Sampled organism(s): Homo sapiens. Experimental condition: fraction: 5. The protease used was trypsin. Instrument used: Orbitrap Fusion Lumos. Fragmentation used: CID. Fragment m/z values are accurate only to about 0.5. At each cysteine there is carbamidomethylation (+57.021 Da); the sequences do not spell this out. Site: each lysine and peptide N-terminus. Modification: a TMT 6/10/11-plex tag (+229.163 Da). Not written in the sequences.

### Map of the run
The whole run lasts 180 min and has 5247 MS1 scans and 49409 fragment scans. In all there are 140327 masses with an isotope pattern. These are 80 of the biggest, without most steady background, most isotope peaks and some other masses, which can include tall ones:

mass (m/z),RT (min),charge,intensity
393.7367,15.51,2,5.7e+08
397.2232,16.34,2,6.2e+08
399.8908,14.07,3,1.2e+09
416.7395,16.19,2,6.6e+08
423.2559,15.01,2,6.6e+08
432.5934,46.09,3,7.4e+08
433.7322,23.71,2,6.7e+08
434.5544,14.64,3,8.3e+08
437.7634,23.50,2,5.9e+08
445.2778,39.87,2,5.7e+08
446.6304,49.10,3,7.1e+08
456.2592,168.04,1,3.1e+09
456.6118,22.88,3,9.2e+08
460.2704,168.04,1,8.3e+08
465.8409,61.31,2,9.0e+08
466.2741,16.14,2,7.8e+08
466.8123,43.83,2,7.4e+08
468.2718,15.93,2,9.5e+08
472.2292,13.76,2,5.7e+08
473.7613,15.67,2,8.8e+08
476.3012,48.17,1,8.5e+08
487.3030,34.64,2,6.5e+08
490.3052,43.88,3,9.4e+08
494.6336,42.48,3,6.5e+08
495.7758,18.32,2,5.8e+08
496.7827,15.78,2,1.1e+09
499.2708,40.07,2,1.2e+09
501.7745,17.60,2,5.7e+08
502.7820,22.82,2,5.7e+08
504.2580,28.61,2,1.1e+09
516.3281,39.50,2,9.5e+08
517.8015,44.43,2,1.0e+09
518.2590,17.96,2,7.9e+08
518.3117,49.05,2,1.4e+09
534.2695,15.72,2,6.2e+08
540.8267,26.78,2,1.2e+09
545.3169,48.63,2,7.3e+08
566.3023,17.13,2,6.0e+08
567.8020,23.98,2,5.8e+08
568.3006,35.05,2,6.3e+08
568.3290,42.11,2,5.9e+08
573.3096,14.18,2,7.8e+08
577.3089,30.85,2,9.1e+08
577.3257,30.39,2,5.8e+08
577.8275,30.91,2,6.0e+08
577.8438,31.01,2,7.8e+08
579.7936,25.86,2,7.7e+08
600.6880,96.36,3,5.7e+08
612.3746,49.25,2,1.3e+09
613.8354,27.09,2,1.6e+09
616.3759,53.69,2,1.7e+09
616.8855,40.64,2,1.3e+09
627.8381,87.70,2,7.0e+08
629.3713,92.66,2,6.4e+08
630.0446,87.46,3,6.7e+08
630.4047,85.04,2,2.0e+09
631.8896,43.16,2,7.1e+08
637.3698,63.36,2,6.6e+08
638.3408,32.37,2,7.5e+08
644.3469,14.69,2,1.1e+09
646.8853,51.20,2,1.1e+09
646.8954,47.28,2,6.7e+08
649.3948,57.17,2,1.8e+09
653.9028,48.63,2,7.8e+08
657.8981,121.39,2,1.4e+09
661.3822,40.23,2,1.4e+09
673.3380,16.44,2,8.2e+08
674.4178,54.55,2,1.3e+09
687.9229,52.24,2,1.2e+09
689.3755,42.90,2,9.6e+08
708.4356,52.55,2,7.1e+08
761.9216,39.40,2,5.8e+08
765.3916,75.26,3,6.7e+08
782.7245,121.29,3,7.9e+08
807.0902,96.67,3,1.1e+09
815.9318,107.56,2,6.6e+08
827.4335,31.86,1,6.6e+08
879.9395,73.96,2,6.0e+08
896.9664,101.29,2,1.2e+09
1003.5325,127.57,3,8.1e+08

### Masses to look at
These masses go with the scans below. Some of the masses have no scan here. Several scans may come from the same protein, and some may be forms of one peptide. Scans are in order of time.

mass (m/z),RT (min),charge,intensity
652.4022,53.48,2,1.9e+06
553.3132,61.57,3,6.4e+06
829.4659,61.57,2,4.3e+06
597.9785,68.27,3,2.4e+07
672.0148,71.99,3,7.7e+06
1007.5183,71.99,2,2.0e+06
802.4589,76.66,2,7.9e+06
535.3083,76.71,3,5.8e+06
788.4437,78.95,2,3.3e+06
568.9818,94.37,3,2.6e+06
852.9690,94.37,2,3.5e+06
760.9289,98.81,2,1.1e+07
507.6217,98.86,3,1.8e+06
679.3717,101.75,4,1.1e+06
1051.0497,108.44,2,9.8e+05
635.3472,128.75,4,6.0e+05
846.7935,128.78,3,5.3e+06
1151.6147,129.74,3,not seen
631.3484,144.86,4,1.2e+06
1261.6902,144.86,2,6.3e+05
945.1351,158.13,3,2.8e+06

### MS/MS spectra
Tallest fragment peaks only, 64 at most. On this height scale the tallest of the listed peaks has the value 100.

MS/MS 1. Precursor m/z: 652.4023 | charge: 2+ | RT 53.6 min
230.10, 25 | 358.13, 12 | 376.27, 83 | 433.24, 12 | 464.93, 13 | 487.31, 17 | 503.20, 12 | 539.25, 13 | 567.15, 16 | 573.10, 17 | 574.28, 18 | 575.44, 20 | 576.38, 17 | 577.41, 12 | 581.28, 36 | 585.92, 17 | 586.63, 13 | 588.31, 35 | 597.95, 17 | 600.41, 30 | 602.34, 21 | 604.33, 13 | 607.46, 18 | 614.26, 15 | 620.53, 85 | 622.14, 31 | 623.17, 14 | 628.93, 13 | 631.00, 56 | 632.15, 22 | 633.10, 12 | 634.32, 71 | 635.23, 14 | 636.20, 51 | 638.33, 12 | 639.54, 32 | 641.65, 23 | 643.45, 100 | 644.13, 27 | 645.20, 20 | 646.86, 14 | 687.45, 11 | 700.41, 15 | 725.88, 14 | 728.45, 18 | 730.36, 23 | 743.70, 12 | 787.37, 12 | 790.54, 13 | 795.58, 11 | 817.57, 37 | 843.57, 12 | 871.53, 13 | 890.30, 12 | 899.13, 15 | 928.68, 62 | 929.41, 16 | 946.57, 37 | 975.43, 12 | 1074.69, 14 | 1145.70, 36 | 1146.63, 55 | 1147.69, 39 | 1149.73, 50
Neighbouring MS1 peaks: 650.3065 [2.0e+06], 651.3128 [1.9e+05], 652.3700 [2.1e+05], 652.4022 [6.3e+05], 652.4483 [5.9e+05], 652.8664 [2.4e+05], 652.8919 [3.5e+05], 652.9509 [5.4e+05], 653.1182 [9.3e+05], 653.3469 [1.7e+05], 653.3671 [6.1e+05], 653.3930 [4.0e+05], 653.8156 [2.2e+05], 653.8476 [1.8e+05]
Marked peaks: prec-H2O²⁺ 643.45 | y1 376.27 | b6 928.68 | y5 817.57 | y6 946.57 | b3 600.41 | b4 728.45 | b2 487.31 | y3 576.38 | a4 700.41 | b1 358.13 | y4-NH3 687.45
Best candidate: QELQSLK, probable
Protein: Prominin-2 (PROM2, Q8N271)

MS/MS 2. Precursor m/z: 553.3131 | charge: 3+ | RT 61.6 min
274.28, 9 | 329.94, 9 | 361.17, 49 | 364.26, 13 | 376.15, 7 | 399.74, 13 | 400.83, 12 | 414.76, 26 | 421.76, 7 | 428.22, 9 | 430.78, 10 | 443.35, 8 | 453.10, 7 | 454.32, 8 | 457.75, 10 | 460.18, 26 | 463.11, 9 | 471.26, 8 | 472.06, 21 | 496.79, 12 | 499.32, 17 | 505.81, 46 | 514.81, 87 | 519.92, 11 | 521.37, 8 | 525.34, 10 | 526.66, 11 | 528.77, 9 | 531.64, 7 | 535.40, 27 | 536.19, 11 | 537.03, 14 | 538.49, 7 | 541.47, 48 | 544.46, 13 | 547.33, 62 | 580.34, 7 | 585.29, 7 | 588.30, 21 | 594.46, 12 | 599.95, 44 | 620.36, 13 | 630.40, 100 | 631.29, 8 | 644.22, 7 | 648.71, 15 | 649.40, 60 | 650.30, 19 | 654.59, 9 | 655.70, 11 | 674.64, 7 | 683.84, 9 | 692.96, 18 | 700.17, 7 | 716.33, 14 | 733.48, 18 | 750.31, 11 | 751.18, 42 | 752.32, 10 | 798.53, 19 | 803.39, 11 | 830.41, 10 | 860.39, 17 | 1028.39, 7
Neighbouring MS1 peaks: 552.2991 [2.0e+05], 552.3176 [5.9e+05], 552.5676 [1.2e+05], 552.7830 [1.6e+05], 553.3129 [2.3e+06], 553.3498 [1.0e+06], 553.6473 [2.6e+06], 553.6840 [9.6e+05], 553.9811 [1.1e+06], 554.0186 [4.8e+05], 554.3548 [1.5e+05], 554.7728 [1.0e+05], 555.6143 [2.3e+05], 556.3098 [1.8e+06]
Marked peaks: y10²⁺ 514.81 | prec-H2O³⁺ 547.33 | b11²⁺ 649.40 | y3 361.17 | y10-H2O²⁺ 505.81 | b10²⁺ 599.95 | y4 460.18 | y5 588.30 | b8²⁺ 472.06 | b6 798.53 | b12²⁺ 692.96 | b13-H2O²⁺ 733.48 | y8 860.39 | b3 499.32 | y6 716.33 | y7 803.39 | y8²⁺ 430.78 | y2 274.28 | b12-H2O²⁺ 683.84 | b7²⁺ 428.22 | a3 471.26 | y10 1028.39 | y11²⁺ 580.34 | y8-H2O²⁺ 421.76
Best candidate: VAVMPAGSQQVSVR, secure
Protein: Starch-binding domain-containing protein 1 (STBD1, O95210)

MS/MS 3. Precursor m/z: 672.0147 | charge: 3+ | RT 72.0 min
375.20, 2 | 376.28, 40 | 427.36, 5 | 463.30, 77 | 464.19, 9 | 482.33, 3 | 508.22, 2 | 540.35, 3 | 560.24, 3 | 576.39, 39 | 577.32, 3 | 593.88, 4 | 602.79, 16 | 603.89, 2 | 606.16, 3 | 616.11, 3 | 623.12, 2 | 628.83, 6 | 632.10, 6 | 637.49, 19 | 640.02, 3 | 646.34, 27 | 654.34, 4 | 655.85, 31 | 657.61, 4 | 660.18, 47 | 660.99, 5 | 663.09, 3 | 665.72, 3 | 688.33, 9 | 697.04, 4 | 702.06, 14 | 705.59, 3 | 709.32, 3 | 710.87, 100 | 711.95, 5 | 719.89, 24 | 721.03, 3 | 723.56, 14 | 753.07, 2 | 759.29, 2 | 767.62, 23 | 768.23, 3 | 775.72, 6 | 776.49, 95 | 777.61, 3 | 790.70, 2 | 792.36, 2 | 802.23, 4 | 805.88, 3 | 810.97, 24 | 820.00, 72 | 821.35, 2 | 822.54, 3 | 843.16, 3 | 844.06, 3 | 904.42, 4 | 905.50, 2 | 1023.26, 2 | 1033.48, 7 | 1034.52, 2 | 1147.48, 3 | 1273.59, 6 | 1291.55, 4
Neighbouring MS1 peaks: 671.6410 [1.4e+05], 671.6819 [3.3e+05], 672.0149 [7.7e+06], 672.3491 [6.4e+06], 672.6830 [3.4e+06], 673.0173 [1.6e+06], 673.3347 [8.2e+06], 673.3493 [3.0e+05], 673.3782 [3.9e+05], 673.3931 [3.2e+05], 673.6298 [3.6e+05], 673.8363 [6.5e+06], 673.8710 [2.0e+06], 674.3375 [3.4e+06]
Marked peaks: b11-H2O²⁺ 710.87 | b12²⁺ 776.49 | y2 463.30 | b13²⁺ 820.00 | y1 376.28 | y3 576.39 | b10²⁺ 646.34 | b11²⁺ 719.89 | b13-H2O²⁺ 810.97 | b12-H2O²⁺ 767.62 | b10-H2O²⁺ 637.49 | b9²⁺ 602.79 | y4 723.56 | b4 688.33 | y2 M+1 464.19 | b7 1033.48 | b10-H2O 1273.59 | b10 1291.55 | b6 904.42 | y3 M+1 577.32 | b8 1147.48 | b3 560.24 | b6 M+1 905.50 | b7 M+1 1034.52
Best candidate: GICQSEENGSFLSK, secure
Protein: DENN domain-containing protein 10 (DENND10, Q8TCE6) (or a close relative)

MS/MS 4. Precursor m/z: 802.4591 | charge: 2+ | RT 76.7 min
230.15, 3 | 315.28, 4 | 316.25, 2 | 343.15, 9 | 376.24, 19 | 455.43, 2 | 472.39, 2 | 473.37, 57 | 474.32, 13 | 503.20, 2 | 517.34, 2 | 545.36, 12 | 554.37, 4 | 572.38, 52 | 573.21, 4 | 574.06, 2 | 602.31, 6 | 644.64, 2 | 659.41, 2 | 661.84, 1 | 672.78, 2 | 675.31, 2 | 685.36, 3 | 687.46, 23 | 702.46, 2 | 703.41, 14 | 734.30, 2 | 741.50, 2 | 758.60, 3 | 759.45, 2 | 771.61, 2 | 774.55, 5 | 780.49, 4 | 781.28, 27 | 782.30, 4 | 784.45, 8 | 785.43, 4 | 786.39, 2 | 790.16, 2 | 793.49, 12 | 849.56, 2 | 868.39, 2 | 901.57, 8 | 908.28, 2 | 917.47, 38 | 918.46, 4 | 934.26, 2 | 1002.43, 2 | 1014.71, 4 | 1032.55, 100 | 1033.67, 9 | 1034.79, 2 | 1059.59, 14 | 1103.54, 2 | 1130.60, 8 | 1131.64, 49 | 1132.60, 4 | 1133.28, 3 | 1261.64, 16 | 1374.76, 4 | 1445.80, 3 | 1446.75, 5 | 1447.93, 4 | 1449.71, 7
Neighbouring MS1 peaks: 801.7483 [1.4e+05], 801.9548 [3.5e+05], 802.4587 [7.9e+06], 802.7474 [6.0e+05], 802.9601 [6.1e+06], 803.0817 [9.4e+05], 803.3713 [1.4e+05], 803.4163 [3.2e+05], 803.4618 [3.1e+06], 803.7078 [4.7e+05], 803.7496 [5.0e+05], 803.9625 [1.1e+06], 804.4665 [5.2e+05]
Marked peaks: b8 1032.55 | y2 473.37 | y3 572.38 | b9 1131.64 | b7 917.47 | y4 687.46 | y1 376.24 | y10 1261.64 | y8 1059.59 | b5 703.41 | b2 474.32 | b3 545.36 | prec-H2O²⁺ 793.49 | b1 343.15 | b8 M+1 1033.67 | b6-H2O or y5-H2O 784.45 | y9 1130.60 | y6 901.57 | b4 602.31 | a6 774.55 | y3-H2O 554.37 | a1 315.28 | b9 M+1 1132.60 | b7 M+1 918.46 | y3 M+1 573.21 | b5-H2O 685.36 | a3 517.34
Best candidate: IMAGTVDDVPK, secure
Protein: Malectin (MLEC, Q14165)

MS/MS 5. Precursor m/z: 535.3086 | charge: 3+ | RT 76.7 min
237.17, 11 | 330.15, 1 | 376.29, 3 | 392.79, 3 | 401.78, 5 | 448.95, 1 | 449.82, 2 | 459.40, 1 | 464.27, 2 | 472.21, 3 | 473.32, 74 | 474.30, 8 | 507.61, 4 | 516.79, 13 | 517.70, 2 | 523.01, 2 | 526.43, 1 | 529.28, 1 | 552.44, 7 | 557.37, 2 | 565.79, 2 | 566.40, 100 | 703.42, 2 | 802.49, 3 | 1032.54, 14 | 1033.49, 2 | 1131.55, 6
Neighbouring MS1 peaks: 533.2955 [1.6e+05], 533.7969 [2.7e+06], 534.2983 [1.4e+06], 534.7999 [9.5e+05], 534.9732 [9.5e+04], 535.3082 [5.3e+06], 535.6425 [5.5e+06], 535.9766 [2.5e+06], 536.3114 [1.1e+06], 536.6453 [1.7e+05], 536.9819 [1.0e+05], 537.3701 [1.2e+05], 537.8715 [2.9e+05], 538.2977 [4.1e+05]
The same neutral mass as scan 4, in a different charge state and at about the same time. Recurring here: that scan's b5, b8, b9, y1 and y2.
Marked peaks: y2 473.32 | b8 1032.54 | b8²⁺ 516.79 | y2²⁺ 237.17 | b9 1131.55 | y1 376.29 | b8 M+1 1033.49 | y9²⁺ 565.79 | b5 703.42
Best candidate: IMAGTVDDVPK, secure
Protein: Malectin (MLEC, Q14165)

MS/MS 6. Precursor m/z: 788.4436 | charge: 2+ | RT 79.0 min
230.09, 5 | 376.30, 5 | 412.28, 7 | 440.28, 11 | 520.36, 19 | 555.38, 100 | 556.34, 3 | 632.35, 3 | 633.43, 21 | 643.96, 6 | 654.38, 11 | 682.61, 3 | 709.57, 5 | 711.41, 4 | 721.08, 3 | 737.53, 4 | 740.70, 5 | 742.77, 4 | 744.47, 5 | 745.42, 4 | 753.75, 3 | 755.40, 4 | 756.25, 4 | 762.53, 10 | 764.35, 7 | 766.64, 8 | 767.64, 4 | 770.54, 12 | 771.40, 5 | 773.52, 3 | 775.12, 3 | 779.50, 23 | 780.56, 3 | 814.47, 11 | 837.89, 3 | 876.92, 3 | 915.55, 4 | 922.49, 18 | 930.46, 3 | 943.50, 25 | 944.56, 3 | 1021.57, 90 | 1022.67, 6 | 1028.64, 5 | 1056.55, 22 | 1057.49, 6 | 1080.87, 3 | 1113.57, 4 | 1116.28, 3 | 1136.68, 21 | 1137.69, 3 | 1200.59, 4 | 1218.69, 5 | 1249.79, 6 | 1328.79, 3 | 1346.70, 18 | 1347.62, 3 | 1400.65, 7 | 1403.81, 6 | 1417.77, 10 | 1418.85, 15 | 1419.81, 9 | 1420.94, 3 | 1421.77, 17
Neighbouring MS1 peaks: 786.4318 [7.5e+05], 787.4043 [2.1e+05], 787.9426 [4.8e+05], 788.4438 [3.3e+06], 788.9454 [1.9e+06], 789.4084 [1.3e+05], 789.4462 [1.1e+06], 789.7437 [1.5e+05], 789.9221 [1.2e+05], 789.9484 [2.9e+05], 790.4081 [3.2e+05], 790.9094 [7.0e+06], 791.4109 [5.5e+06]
Marked peaks: b3 555.38 | y7 1021.57 | b6 943.50 | prec-H2O²⁺ 779.50 | b7 1056.55 | y4 633.43 | y8 1136.68 | y3 520.36 | y6 922.49 | b4 654.38 | b5 814.47 | b2 440.28 | y5 762.53 | a2 412.28 | y9 1249.79 | y7 M+1 1022.67 | b7 M+1 1057.49 | y1 376.30 | y5-H2O 744.47 | a7 1028.64 | a6 915.55 | b9 1200.59 | b8 1113.57 | b6 M+1 944.56 | b3 M+1 556.34 | y8 M+1 1137.69
Best candidate: PIDVCEIGSK, secure
Protein: Inorganic pyrophosphatase (PPA1, Q15181) (or a close relative)

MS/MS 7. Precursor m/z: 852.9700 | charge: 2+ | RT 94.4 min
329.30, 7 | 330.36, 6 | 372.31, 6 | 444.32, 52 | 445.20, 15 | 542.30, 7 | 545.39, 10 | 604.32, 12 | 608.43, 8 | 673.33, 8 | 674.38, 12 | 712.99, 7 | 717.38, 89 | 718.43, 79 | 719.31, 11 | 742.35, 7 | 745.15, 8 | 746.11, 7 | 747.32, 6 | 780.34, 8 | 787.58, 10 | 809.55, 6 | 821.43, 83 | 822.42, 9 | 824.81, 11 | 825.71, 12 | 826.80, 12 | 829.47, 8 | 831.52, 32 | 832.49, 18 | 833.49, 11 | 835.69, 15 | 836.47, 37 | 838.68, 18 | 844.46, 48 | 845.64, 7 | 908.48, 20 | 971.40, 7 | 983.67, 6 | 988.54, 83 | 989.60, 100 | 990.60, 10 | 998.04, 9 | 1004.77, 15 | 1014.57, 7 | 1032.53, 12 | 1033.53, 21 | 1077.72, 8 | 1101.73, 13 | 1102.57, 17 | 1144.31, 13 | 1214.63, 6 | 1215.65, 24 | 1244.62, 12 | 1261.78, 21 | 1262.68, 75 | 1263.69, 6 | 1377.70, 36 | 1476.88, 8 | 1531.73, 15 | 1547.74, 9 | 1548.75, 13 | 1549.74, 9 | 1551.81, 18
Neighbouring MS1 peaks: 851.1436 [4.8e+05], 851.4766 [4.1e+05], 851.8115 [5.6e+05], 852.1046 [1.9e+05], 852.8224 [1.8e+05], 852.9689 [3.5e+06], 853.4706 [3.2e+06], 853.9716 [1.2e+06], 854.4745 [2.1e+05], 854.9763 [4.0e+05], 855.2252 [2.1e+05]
Marked peaks: y7 717.38 | b7 988.54 | b2 444.32 | prec-H2O²⁺ 844.46 | y12 1261.78 | y8 832.49 | b2 M+1 445.20 | b8 1101.73 | y6 604.32 | y12-NH3 1244.62 | y10 1032.53 | y8 M+1 833.49 | b3 545.39 | b4 673.33 | b5-H2O 742.35 | y10-H2O 1014.57 | b1 329.30 | b7-NH3 971.40 | b9 1214.63
Best candidate: VDTQSLDLLSSAAR, secure
Protein: Prominin-2 (PROM2, Q8N271)

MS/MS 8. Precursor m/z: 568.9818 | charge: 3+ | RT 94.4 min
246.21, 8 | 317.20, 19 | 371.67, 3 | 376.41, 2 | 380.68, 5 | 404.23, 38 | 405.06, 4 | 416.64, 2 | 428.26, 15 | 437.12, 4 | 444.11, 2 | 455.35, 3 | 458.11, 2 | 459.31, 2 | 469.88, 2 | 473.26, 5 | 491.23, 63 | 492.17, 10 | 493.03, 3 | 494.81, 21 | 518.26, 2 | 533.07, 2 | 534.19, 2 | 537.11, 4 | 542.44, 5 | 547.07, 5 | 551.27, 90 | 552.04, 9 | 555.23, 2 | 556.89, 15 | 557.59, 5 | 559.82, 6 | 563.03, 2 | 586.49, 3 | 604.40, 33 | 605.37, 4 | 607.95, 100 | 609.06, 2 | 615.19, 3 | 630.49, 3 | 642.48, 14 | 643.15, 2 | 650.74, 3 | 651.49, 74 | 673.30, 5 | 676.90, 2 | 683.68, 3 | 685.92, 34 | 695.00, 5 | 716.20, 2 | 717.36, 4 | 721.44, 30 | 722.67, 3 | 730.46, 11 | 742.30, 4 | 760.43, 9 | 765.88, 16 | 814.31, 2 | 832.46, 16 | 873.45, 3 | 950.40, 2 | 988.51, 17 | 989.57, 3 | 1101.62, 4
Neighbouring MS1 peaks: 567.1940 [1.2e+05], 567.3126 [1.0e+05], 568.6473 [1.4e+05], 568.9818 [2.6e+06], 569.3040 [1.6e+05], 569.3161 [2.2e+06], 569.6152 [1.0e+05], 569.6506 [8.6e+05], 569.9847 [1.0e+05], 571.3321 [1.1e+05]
Same neutral mass as scan 7, in a different charge state and at about the same time. The peaks in common include scan 7's b4, b7, b8, y6, y7 and y8.
Marked peaks: b9²⁺ 607.95 | b8²⁺ 551.27 | b10²⁺ 651.49 | y5 491.23 | y4 404.23 | b11-H2O²⁺ 685.92 | y6 604.40 | b12-H2O²⁺ 721.44 | b7²⁺ 494.81 | y3 317.20 | b7 988.51 | b13²⁺ 765.88 | y8 832.46 | b10-H2O²⁺ 642.48 | b12²⁺ 730.46 | y5 M+1 492.17 | b5 760.43 | b11²⁺ 695.00 | b8-H2O²⁺ 542.44 | b4 673.30 | y7 717.36 | y4 M+1 405.06 | y6 M+1 605.37 | b8 1101.62 | b7 M+1 989.57 | b6 873.45
Best candidate: VDTQSLDLLSSAAR, secure
Protein: Prominin-2 (PROM2, Q8N271)

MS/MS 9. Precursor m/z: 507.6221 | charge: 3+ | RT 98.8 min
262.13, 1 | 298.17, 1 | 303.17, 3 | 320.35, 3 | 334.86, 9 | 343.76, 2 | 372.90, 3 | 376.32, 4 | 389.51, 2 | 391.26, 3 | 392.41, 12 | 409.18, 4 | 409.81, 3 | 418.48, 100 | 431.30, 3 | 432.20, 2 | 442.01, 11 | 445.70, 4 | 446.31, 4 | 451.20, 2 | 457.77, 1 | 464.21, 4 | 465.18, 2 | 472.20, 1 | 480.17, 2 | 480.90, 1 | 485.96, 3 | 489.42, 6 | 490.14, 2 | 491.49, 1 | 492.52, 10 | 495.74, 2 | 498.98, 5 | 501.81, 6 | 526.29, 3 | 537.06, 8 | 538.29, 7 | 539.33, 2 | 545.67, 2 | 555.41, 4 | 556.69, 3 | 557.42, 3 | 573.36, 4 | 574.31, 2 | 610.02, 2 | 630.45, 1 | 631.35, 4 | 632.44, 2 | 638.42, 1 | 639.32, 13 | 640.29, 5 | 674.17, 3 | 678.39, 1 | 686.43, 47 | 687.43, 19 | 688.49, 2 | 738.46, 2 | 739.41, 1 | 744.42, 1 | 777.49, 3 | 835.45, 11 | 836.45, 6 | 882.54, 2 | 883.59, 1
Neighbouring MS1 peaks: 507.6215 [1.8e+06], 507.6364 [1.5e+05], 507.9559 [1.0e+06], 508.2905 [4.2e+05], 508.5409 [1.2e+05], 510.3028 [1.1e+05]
Marked peaks: y7²⁺ 418.48 | b4 686.43 | b4 M+1 687.43 | y5 639.32 | b5²⁺ 392.41 | b6²⁺ 442.01 | y7 835.45 | b7²⁺ 492.52 | y7 M+1 836.45 | y5 M+1 640.29 | b3 573.36 | b3-H2O 555.41 | y3 391.26 | y5²⁺ 320.35 | b3 M+1 574.31
Best candidate: EITIPVTFESR, secure
Protein: Heat shock protein beta-1 (HSPB1, P04792)

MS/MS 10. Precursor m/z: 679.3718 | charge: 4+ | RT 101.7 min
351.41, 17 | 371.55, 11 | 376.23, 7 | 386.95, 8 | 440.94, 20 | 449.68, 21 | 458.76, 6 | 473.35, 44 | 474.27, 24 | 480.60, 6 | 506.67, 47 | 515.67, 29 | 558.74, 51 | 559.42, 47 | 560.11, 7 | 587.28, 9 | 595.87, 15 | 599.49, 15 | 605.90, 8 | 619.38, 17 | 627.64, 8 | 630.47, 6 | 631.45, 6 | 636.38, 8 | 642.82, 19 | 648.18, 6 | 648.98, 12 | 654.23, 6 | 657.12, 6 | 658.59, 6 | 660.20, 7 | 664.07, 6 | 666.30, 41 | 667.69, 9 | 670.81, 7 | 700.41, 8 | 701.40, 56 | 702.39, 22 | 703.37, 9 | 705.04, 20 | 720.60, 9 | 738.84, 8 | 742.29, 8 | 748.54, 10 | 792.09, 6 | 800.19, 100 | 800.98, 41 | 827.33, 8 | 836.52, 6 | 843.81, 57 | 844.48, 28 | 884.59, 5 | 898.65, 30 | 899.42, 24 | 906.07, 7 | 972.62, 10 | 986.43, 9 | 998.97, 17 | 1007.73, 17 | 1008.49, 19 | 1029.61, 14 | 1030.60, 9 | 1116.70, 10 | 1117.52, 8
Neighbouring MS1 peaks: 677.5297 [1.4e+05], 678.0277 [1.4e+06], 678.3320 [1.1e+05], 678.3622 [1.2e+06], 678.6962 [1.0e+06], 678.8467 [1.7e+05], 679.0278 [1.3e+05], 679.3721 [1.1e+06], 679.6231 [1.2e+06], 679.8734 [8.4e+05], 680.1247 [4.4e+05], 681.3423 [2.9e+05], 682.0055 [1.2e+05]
Marked peaks: y13²⁺ 800.19 | y14²⁺ 843.81 | y4 701.40 | y2 473.35 | b16-H2O²⁺ 898.65 | y4 M+1 702.39 | y4²⁺ 351.41 | b18²⁺ 1007.73 | b8 1029.61 | b9 1116.70 | y3-NH3 587.28 | b12²⁺ 700.41 | y5²⁺ 386.95 | b9 M+1 1117.52 | y1 376.23 | y10²⁺ 658.59
Best candidate: PTQVSSSLSPEGTLTVEAPMPK, probable
Protein: Heat shock protein beta-1 (HSPB1, P04792)

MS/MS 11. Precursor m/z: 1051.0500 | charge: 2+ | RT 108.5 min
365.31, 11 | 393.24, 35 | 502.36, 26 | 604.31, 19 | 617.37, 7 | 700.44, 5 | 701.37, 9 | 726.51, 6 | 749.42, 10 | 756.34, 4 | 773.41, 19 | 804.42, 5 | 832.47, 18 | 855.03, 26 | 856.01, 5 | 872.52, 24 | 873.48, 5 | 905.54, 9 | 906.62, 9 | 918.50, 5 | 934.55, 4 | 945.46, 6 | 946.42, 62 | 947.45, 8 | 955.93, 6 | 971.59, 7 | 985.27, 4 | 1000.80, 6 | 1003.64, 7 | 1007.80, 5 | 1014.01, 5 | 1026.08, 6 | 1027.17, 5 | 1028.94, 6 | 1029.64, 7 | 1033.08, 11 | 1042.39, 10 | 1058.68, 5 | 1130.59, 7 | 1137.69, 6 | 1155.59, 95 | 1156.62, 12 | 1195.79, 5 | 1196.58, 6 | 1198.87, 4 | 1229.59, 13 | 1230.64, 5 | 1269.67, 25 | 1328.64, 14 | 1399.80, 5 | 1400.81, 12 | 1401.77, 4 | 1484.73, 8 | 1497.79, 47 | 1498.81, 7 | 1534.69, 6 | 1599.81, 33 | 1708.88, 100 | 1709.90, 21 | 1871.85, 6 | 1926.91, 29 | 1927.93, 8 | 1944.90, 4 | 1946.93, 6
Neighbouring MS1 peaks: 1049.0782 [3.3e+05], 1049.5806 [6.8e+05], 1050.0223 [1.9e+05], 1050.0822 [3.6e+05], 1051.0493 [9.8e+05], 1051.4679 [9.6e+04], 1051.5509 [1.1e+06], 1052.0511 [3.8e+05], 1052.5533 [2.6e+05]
Marked peaks: y16 1708.88 | y11 1155.59 | b6 946.42 | y14 1497.79 | b1 393.24 | b13 1599.81 | b16 1926.91 | y16²⁺ 855.03 | y4 502.36 | y12 1269.67 | y8 872.52 | y16 M+1 1709.90 | b3 604.31 | y7 773.41 | b5 832.47 | b10 1328.64 | b9 1229.59 | y13 1400.81 | y11 M+1 1156.62 | a1 365.31 | y14²⁺ 749.42 | b4 701.37 | b6 M+1 947.45 | b16 M+1 1927.93 | b12 1484.73 | y14 M+1 1498.81 | y5 617.37 | y9 971.59 | b8 1130.59 | y11-H2O 1137.69 | y10 1058.68 | a5 804.42 | a6 918.50 | y8 M+1 873.48 | b9 M+1 1230.64 | y7-NH3 756.34 | y13 M+1 1401.77
Best candidate: YPNPMNPSVVGVDVLDR, secure
Protein: PRELI domain containing protein 3B (PRELID3B, Q9Y3B1)

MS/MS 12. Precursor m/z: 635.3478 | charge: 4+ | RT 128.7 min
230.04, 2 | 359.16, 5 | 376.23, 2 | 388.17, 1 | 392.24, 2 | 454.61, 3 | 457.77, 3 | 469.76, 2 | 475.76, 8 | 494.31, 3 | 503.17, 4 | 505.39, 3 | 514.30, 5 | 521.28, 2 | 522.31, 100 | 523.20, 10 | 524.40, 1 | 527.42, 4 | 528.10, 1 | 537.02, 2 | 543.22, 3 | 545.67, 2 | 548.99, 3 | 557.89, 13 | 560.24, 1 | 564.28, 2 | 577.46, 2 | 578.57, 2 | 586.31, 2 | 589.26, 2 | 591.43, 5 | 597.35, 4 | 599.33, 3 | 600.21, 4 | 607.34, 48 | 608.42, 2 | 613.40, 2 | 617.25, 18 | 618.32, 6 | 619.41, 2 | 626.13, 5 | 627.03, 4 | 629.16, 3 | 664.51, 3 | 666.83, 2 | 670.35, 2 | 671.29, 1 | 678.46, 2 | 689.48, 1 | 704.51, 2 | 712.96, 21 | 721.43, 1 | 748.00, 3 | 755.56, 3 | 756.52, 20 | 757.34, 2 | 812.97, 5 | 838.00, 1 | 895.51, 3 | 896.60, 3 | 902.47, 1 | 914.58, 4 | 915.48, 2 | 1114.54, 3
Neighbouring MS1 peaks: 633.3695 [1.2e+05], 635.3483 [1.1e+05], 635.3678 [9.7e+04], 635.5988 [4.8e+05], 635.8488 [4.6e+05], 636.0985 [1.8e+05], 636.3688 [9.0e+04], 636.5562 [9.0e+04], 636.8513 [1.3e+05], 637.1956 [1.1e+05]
Marked peaks: y10²⁺ 712.96 | y11²⁺ 756.52 | b9²⁺ 557.89 | b7 914.58 | b3 527.42 | b9-H2O²⁺ 548.99 | y2-H2O 505.39 | y9²⁺ 664.51 | y1 376.23 | y3 670.35 | b7 M+1 915.48
Best candidate: SPITGNDLSPPVSFNLM[Oxidation]FK, secure
Protein: Glycine--tRNA ligase (GARS1, P41250)

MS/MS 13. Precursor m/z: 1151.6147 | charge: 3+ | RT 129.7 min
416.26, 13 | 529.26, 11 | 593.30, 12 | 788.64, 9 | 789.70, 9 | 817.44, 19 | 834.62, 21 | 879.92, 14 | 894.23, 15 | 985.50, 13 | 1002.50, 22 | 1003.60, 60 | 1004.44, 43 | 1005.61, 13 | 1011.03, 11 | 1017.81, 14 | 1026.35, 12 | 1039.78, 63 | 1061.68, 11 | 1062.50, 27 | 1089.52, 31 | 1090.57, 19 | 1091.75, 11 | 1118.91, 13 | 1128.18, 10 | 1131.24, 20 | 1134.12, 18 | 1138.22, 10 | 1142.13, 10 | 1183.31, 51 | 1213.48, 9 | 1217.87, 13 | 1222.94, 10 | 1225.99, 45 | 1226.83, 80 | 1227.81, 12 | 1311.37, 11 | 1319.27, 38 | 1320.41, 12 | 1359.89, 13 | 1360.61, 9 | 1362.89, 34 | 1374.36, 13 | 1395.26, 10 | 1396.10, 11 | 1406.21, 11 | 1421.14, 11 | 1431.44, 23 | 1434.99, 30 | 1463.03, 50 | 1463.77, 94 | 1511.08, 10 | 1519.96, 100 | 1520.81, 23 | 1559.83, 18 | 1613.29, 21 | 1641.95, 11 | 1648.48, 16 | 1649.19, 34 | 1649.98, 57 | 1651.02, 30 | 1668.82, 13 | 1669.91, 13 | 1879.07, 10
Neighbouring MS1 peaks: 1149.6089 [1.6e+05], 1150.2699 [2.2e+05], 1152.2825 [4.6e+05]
Marked peaks: b7 1003.60 | y29²⁺ 1463.03 | y24²⁺ or b21²⁺ 1225.99 | b7 M+1 1004.44 | y11 1089.52 | y10 1002.50 | y17²⁺ or y8 834.62 | y11 M+1 1090.57 | b6 817.44 | y20²⁺ 1017.81 | b24²⁺ 1359.89 | b1 416.26 | b7-H2O or y10-NH3 985.50 | y5 593.30 | b17²⁺ 1026.35 | y27²⁺ 1406.21 | b2 529.26 | b18²⁺ 1061.68 | b25²⁺ 1395.26 | b12²⁺ 788.64
Best candidate: WLGGSSWPGYVRPLPPAAIESPAVAAPAYSR, secure
Protein: Heat shock protein beta-1 (HSPB1, P04792)

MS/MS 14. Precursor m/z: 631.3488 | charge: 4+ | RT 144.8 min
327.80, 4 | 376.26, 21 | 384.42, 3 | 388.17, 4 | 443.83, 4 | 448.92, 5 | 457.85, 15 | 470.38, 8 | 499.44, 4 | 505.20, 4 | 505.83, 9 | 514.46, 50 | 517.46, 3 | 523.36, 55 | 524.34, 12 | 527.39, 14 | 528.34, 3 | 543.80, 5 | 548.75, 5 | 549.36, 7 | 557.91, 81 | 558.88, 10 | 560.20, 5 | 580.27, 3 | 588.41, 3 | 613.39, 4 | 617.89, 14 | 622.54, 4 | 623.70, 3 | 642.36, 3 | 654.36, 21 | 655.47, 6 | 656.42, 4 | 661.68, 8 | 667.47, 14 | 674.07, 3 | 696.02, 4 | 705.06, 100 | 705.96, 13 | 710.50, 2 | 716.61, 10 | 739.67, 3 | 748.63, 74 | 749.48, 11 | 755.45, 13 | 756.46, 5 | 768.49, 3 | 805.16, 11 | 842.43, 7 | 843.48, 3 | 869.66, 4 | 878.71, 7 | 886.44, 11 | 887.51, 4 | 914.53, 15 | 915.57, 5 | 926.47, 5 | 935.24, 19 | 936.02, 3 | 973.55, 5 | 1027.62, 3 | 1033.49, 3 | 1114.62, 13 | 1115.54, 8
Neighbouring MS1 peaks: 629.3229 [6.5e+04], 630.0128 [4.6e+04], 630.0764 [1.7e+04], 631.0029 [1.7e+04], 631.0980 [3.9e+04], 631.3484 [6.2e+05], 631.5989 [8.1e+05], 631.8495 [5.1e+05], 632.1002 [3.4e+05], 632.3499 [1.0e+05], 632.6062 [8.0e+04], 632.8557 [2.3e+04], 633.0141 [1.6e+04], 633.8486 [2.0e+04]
Compared with scan 12, the neutral mass is about 16.00 Da lighter. Recurring here: that scan's b3, b7, b9²⁺ and y1. Moved by the same mass, divided by the ion's charge: that scan's y3 to 654.36, y10²⁺ to 705.06, y11²⁺ to 748.63.
Marked peaks: y10²⁺ 705.06 | b9²⁺ 557.91 | y11²⁺ 748.63 | y2 523.36 | b8²⁺ 514.46 | y3 654.36 | y1 376.26 | b16²⁺ 935.24 | b7 914.53 | b7²⁺ 457.85 | b5-H2O 667.47 | b3 527.39 | b9 1114.62 | y2 M+1 524.34 | y12²⁺ 805.16 | y3 M+1 655.47 | b7 M+1 915.57 | a3 499.44 | b3 M+1 528.34 | b8 1027.62
Best candidate: SPITGNDLSPPVSFNLMFK, secure
Protein: Glycine--tRNA ligase (GARS1, P41250)

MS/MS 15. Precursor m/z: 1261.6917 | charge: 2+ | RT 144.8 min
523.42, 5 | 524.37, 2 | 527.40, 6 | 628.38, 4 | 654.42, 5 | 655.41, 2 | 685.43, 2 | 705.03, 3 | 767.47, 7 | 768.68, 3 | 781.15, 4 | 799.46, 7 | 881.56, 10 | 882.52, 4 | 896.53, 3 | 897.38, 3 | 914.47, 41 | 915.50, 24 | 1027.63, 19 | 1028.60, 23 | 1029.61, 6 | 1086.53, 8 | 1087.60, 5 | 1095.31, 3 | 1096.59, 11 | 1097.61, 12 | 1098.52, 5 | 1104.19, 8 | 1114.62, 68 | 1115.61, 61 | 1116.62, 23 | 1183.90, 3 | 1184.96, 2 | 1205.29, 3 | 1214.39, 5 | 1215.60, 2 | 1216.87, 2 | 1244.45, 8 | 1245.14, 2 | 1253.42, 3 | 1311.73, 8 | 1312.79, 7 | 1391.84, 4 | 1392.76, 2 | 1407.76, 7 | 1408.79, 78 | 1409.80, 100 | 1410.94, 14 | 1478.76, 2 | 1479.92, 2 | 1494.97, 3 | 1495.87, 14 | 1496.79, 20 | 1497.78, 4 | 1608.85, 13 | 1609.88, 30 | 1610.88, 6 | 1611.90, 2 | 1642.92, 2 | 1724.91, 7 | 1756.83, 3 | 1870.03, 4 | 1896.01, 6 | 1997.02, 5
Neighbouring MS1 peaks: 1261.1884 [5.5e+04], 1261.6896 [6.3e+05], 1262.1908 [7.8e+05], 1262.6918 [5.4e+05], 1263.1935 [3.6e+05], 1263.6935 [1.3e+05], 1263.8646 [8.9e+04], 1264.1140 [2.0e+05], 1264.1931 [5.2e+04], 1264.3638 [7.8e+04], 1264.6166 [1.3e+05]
The same neutral mass as scan 14, at another charge and at about the same time. Shared peaks include scan 14's b3, b7, b8, b9, y2, y3 and y10²⁺.
Marked peaks: y10 1408.79 | b9 1114.62 | b7 914.47 | b7 M+1 915.50 | y6 1028.60 | b8 1027.63 | y11 1495.87 | y12 1608.85 | b9-NH3 or y7-H2O 1097.61 | b9-H2O 1096.59 | y5 881.56 | a9 1086.53 | y9 1311.73 | y9 M+1 1312.79 | b6 799.46 | b12 1407.76 | y4 767.47 | y6 M+1 1029.61 | b3 527.40 | y3 654.42 | y2 523.42 | y5 M+1 882.52 | y10-NH3 1391.84 | b4 628.38 | y10²⁺ 705.03 | b7-NH3 897.38 | b7-H2O 896.53 | y10-NH3 M+1 1392.76 | y3 M+1 655.41 | y11-NH3 1478.76 | b5 685.43 | y11-NH3 M+1 1479.92
Best candidate: SPITGNDLSPPVSFNLMFK, secure
Protein: Glycine--tRNA ligase (GARS1, P41250)

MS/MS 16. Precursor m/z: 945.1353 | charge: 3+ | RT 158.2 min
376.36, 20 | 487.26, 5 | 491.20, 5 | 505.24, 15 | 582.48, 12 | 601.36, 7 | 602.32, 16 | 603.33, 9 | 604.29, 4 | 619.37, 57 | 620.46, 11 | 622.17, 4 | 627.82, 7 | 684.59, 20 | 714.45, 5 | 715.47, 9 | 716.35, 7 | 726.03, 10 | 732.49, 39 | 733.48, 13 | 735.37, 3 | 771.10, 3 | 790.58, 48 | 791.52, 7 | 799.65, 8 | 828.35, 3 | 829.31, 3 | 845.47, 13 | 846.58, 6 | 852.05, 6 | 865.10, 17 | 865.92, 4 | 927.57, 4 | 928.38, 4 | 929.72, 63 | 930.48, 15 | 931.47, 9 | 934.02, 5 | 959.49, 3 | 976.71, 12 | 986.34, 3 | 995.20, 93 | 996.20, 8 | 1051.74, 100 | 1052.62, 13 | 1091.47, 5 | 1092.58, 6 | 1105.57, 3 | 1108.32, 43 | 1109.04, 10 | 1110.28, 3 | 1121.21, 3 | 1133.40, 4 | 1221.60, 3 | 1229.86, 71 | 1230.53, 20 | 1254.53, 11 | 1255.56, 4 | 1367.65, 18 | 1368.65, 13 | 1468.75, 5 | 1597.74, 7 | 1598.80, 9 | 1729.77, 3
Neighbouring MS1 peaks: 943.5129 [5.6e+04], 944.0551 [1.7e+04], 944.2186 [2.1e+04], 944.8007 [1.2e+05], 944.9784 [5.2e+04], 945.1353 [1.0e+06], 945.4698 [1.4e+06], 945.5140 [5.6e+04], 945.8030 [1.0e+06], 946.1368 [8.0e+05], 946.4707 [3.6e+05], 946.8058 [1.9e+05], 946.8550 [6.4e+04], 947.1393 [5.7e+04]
Marked peaks: b15²⁺ 1051.74 | b14²⁺ 995.20 | b18²⁺ 1229.86 | b13²⁺ 929.72 | y3 619.37 | y11²⁺ 790.58 | b16²⁺ 1108.32 | y4 732.49 | b9²⁺ 684.59 | y1 376.36 | b9 1367.65 | b12²⁺ 865.10 | y3-NH3 602.32 | y2 505.24 | y5 845.47 | y4 M+1 733.48 | b9 M+1 1368.65 | y6 976.71 | y3 M+1 620.46 | b8 1254.53 | b10-H2O²⁺ 726.03 | y4-NH3 715.47 | b11²⁺ 799.65 | y3-H2O 601.36 | b11 1597.74 | y5 M+1 846.58 | b10 1468.75 | b7 1091.47 | y2-H2O 487.26 | y4-H2O 714.45 | b8 M+1 1255.56 | y6-NH3 959.49 | y7 1105.57
Best candidate: LAICDECYITEMEMLLNEK, secure
Protein: Glycine--tRNA ligase (GARS1, P41250)

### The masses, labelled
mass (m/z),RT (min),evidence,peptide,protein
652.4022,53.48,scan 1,QELQSLK,PROM2
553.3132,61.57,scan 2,VAVMPAGSQQVSVR,STBD1
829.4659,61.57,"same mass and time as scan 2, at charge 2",VAVMPAGSQQVSVR,STBD1
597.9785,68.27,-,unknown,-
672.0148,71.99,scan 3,GICQSEENGSFLSK,DENND10 (or a close relative)
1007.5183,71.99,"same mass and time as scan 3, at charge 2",GICQSEENGSFLSK,DENND10 (or a close relative)
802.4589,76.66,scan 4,IMAGTVDDVPK,MLEC
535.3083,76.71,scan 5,IMAGTVDDVPK,MLEC
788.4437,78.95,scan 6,PIDVCEIGSK,PPA1 (or a close relative)
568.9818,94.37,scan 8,VDTQSLDLLSSAAR,PROM2
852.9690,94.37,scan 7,VDTQSLDLLSSAAR,PROM2
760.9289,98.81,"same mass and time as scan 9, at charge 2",EITIPVTFESR,HSPB1
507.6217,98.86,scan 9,EITIPVTFESR,HSPB1
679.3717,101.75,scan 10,PTQVSSSLSPEGTLTVEAPMPK,HSPB1
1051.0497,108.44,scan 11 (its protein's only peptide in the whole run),YPNPMNPSVVGVDVLDR,PRELID3B (rests on one peptide)
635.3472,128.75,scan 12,SPITGNDLSPPVSFNLM[Oxidation]FK,GARS1
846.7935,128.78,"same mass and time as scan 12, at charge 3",SPITGNDLSPPVSFNLM[Oxidation]FK,GARS1
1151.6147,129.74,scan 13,WLGGSSWPGYVRPLPPAAIESPAVAAPAYSR,HSPB1
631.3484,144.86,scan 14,SPITGNDLSPPVSFNLMFK,GARS1
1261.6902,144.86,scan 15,SPITGNDLSPPVSFNLMFK,GARS1
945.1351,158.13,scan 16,LAICDECYITEMEMLLNEK,GARS1

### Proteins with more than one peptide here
- Scans 1, 7 and 8: 2 peptides of Prominin-2 (PROM2, Q8N271). These scans cover residues 583-603 of its 834 residues.
- Scans 9, 10 and 13: 3 peptides of Heat shock protein beta-1 (HSPB1, P04792). These scans cover residues 45-75, 150-171 and 178-188 of its 205 residues.
- Scans 12, 14, 15 and 16: 2 peptides of Glycine--tRNA ligase (GARS1, P41250). These scans cover residues 265-283 and 519-537 of its 739 residues.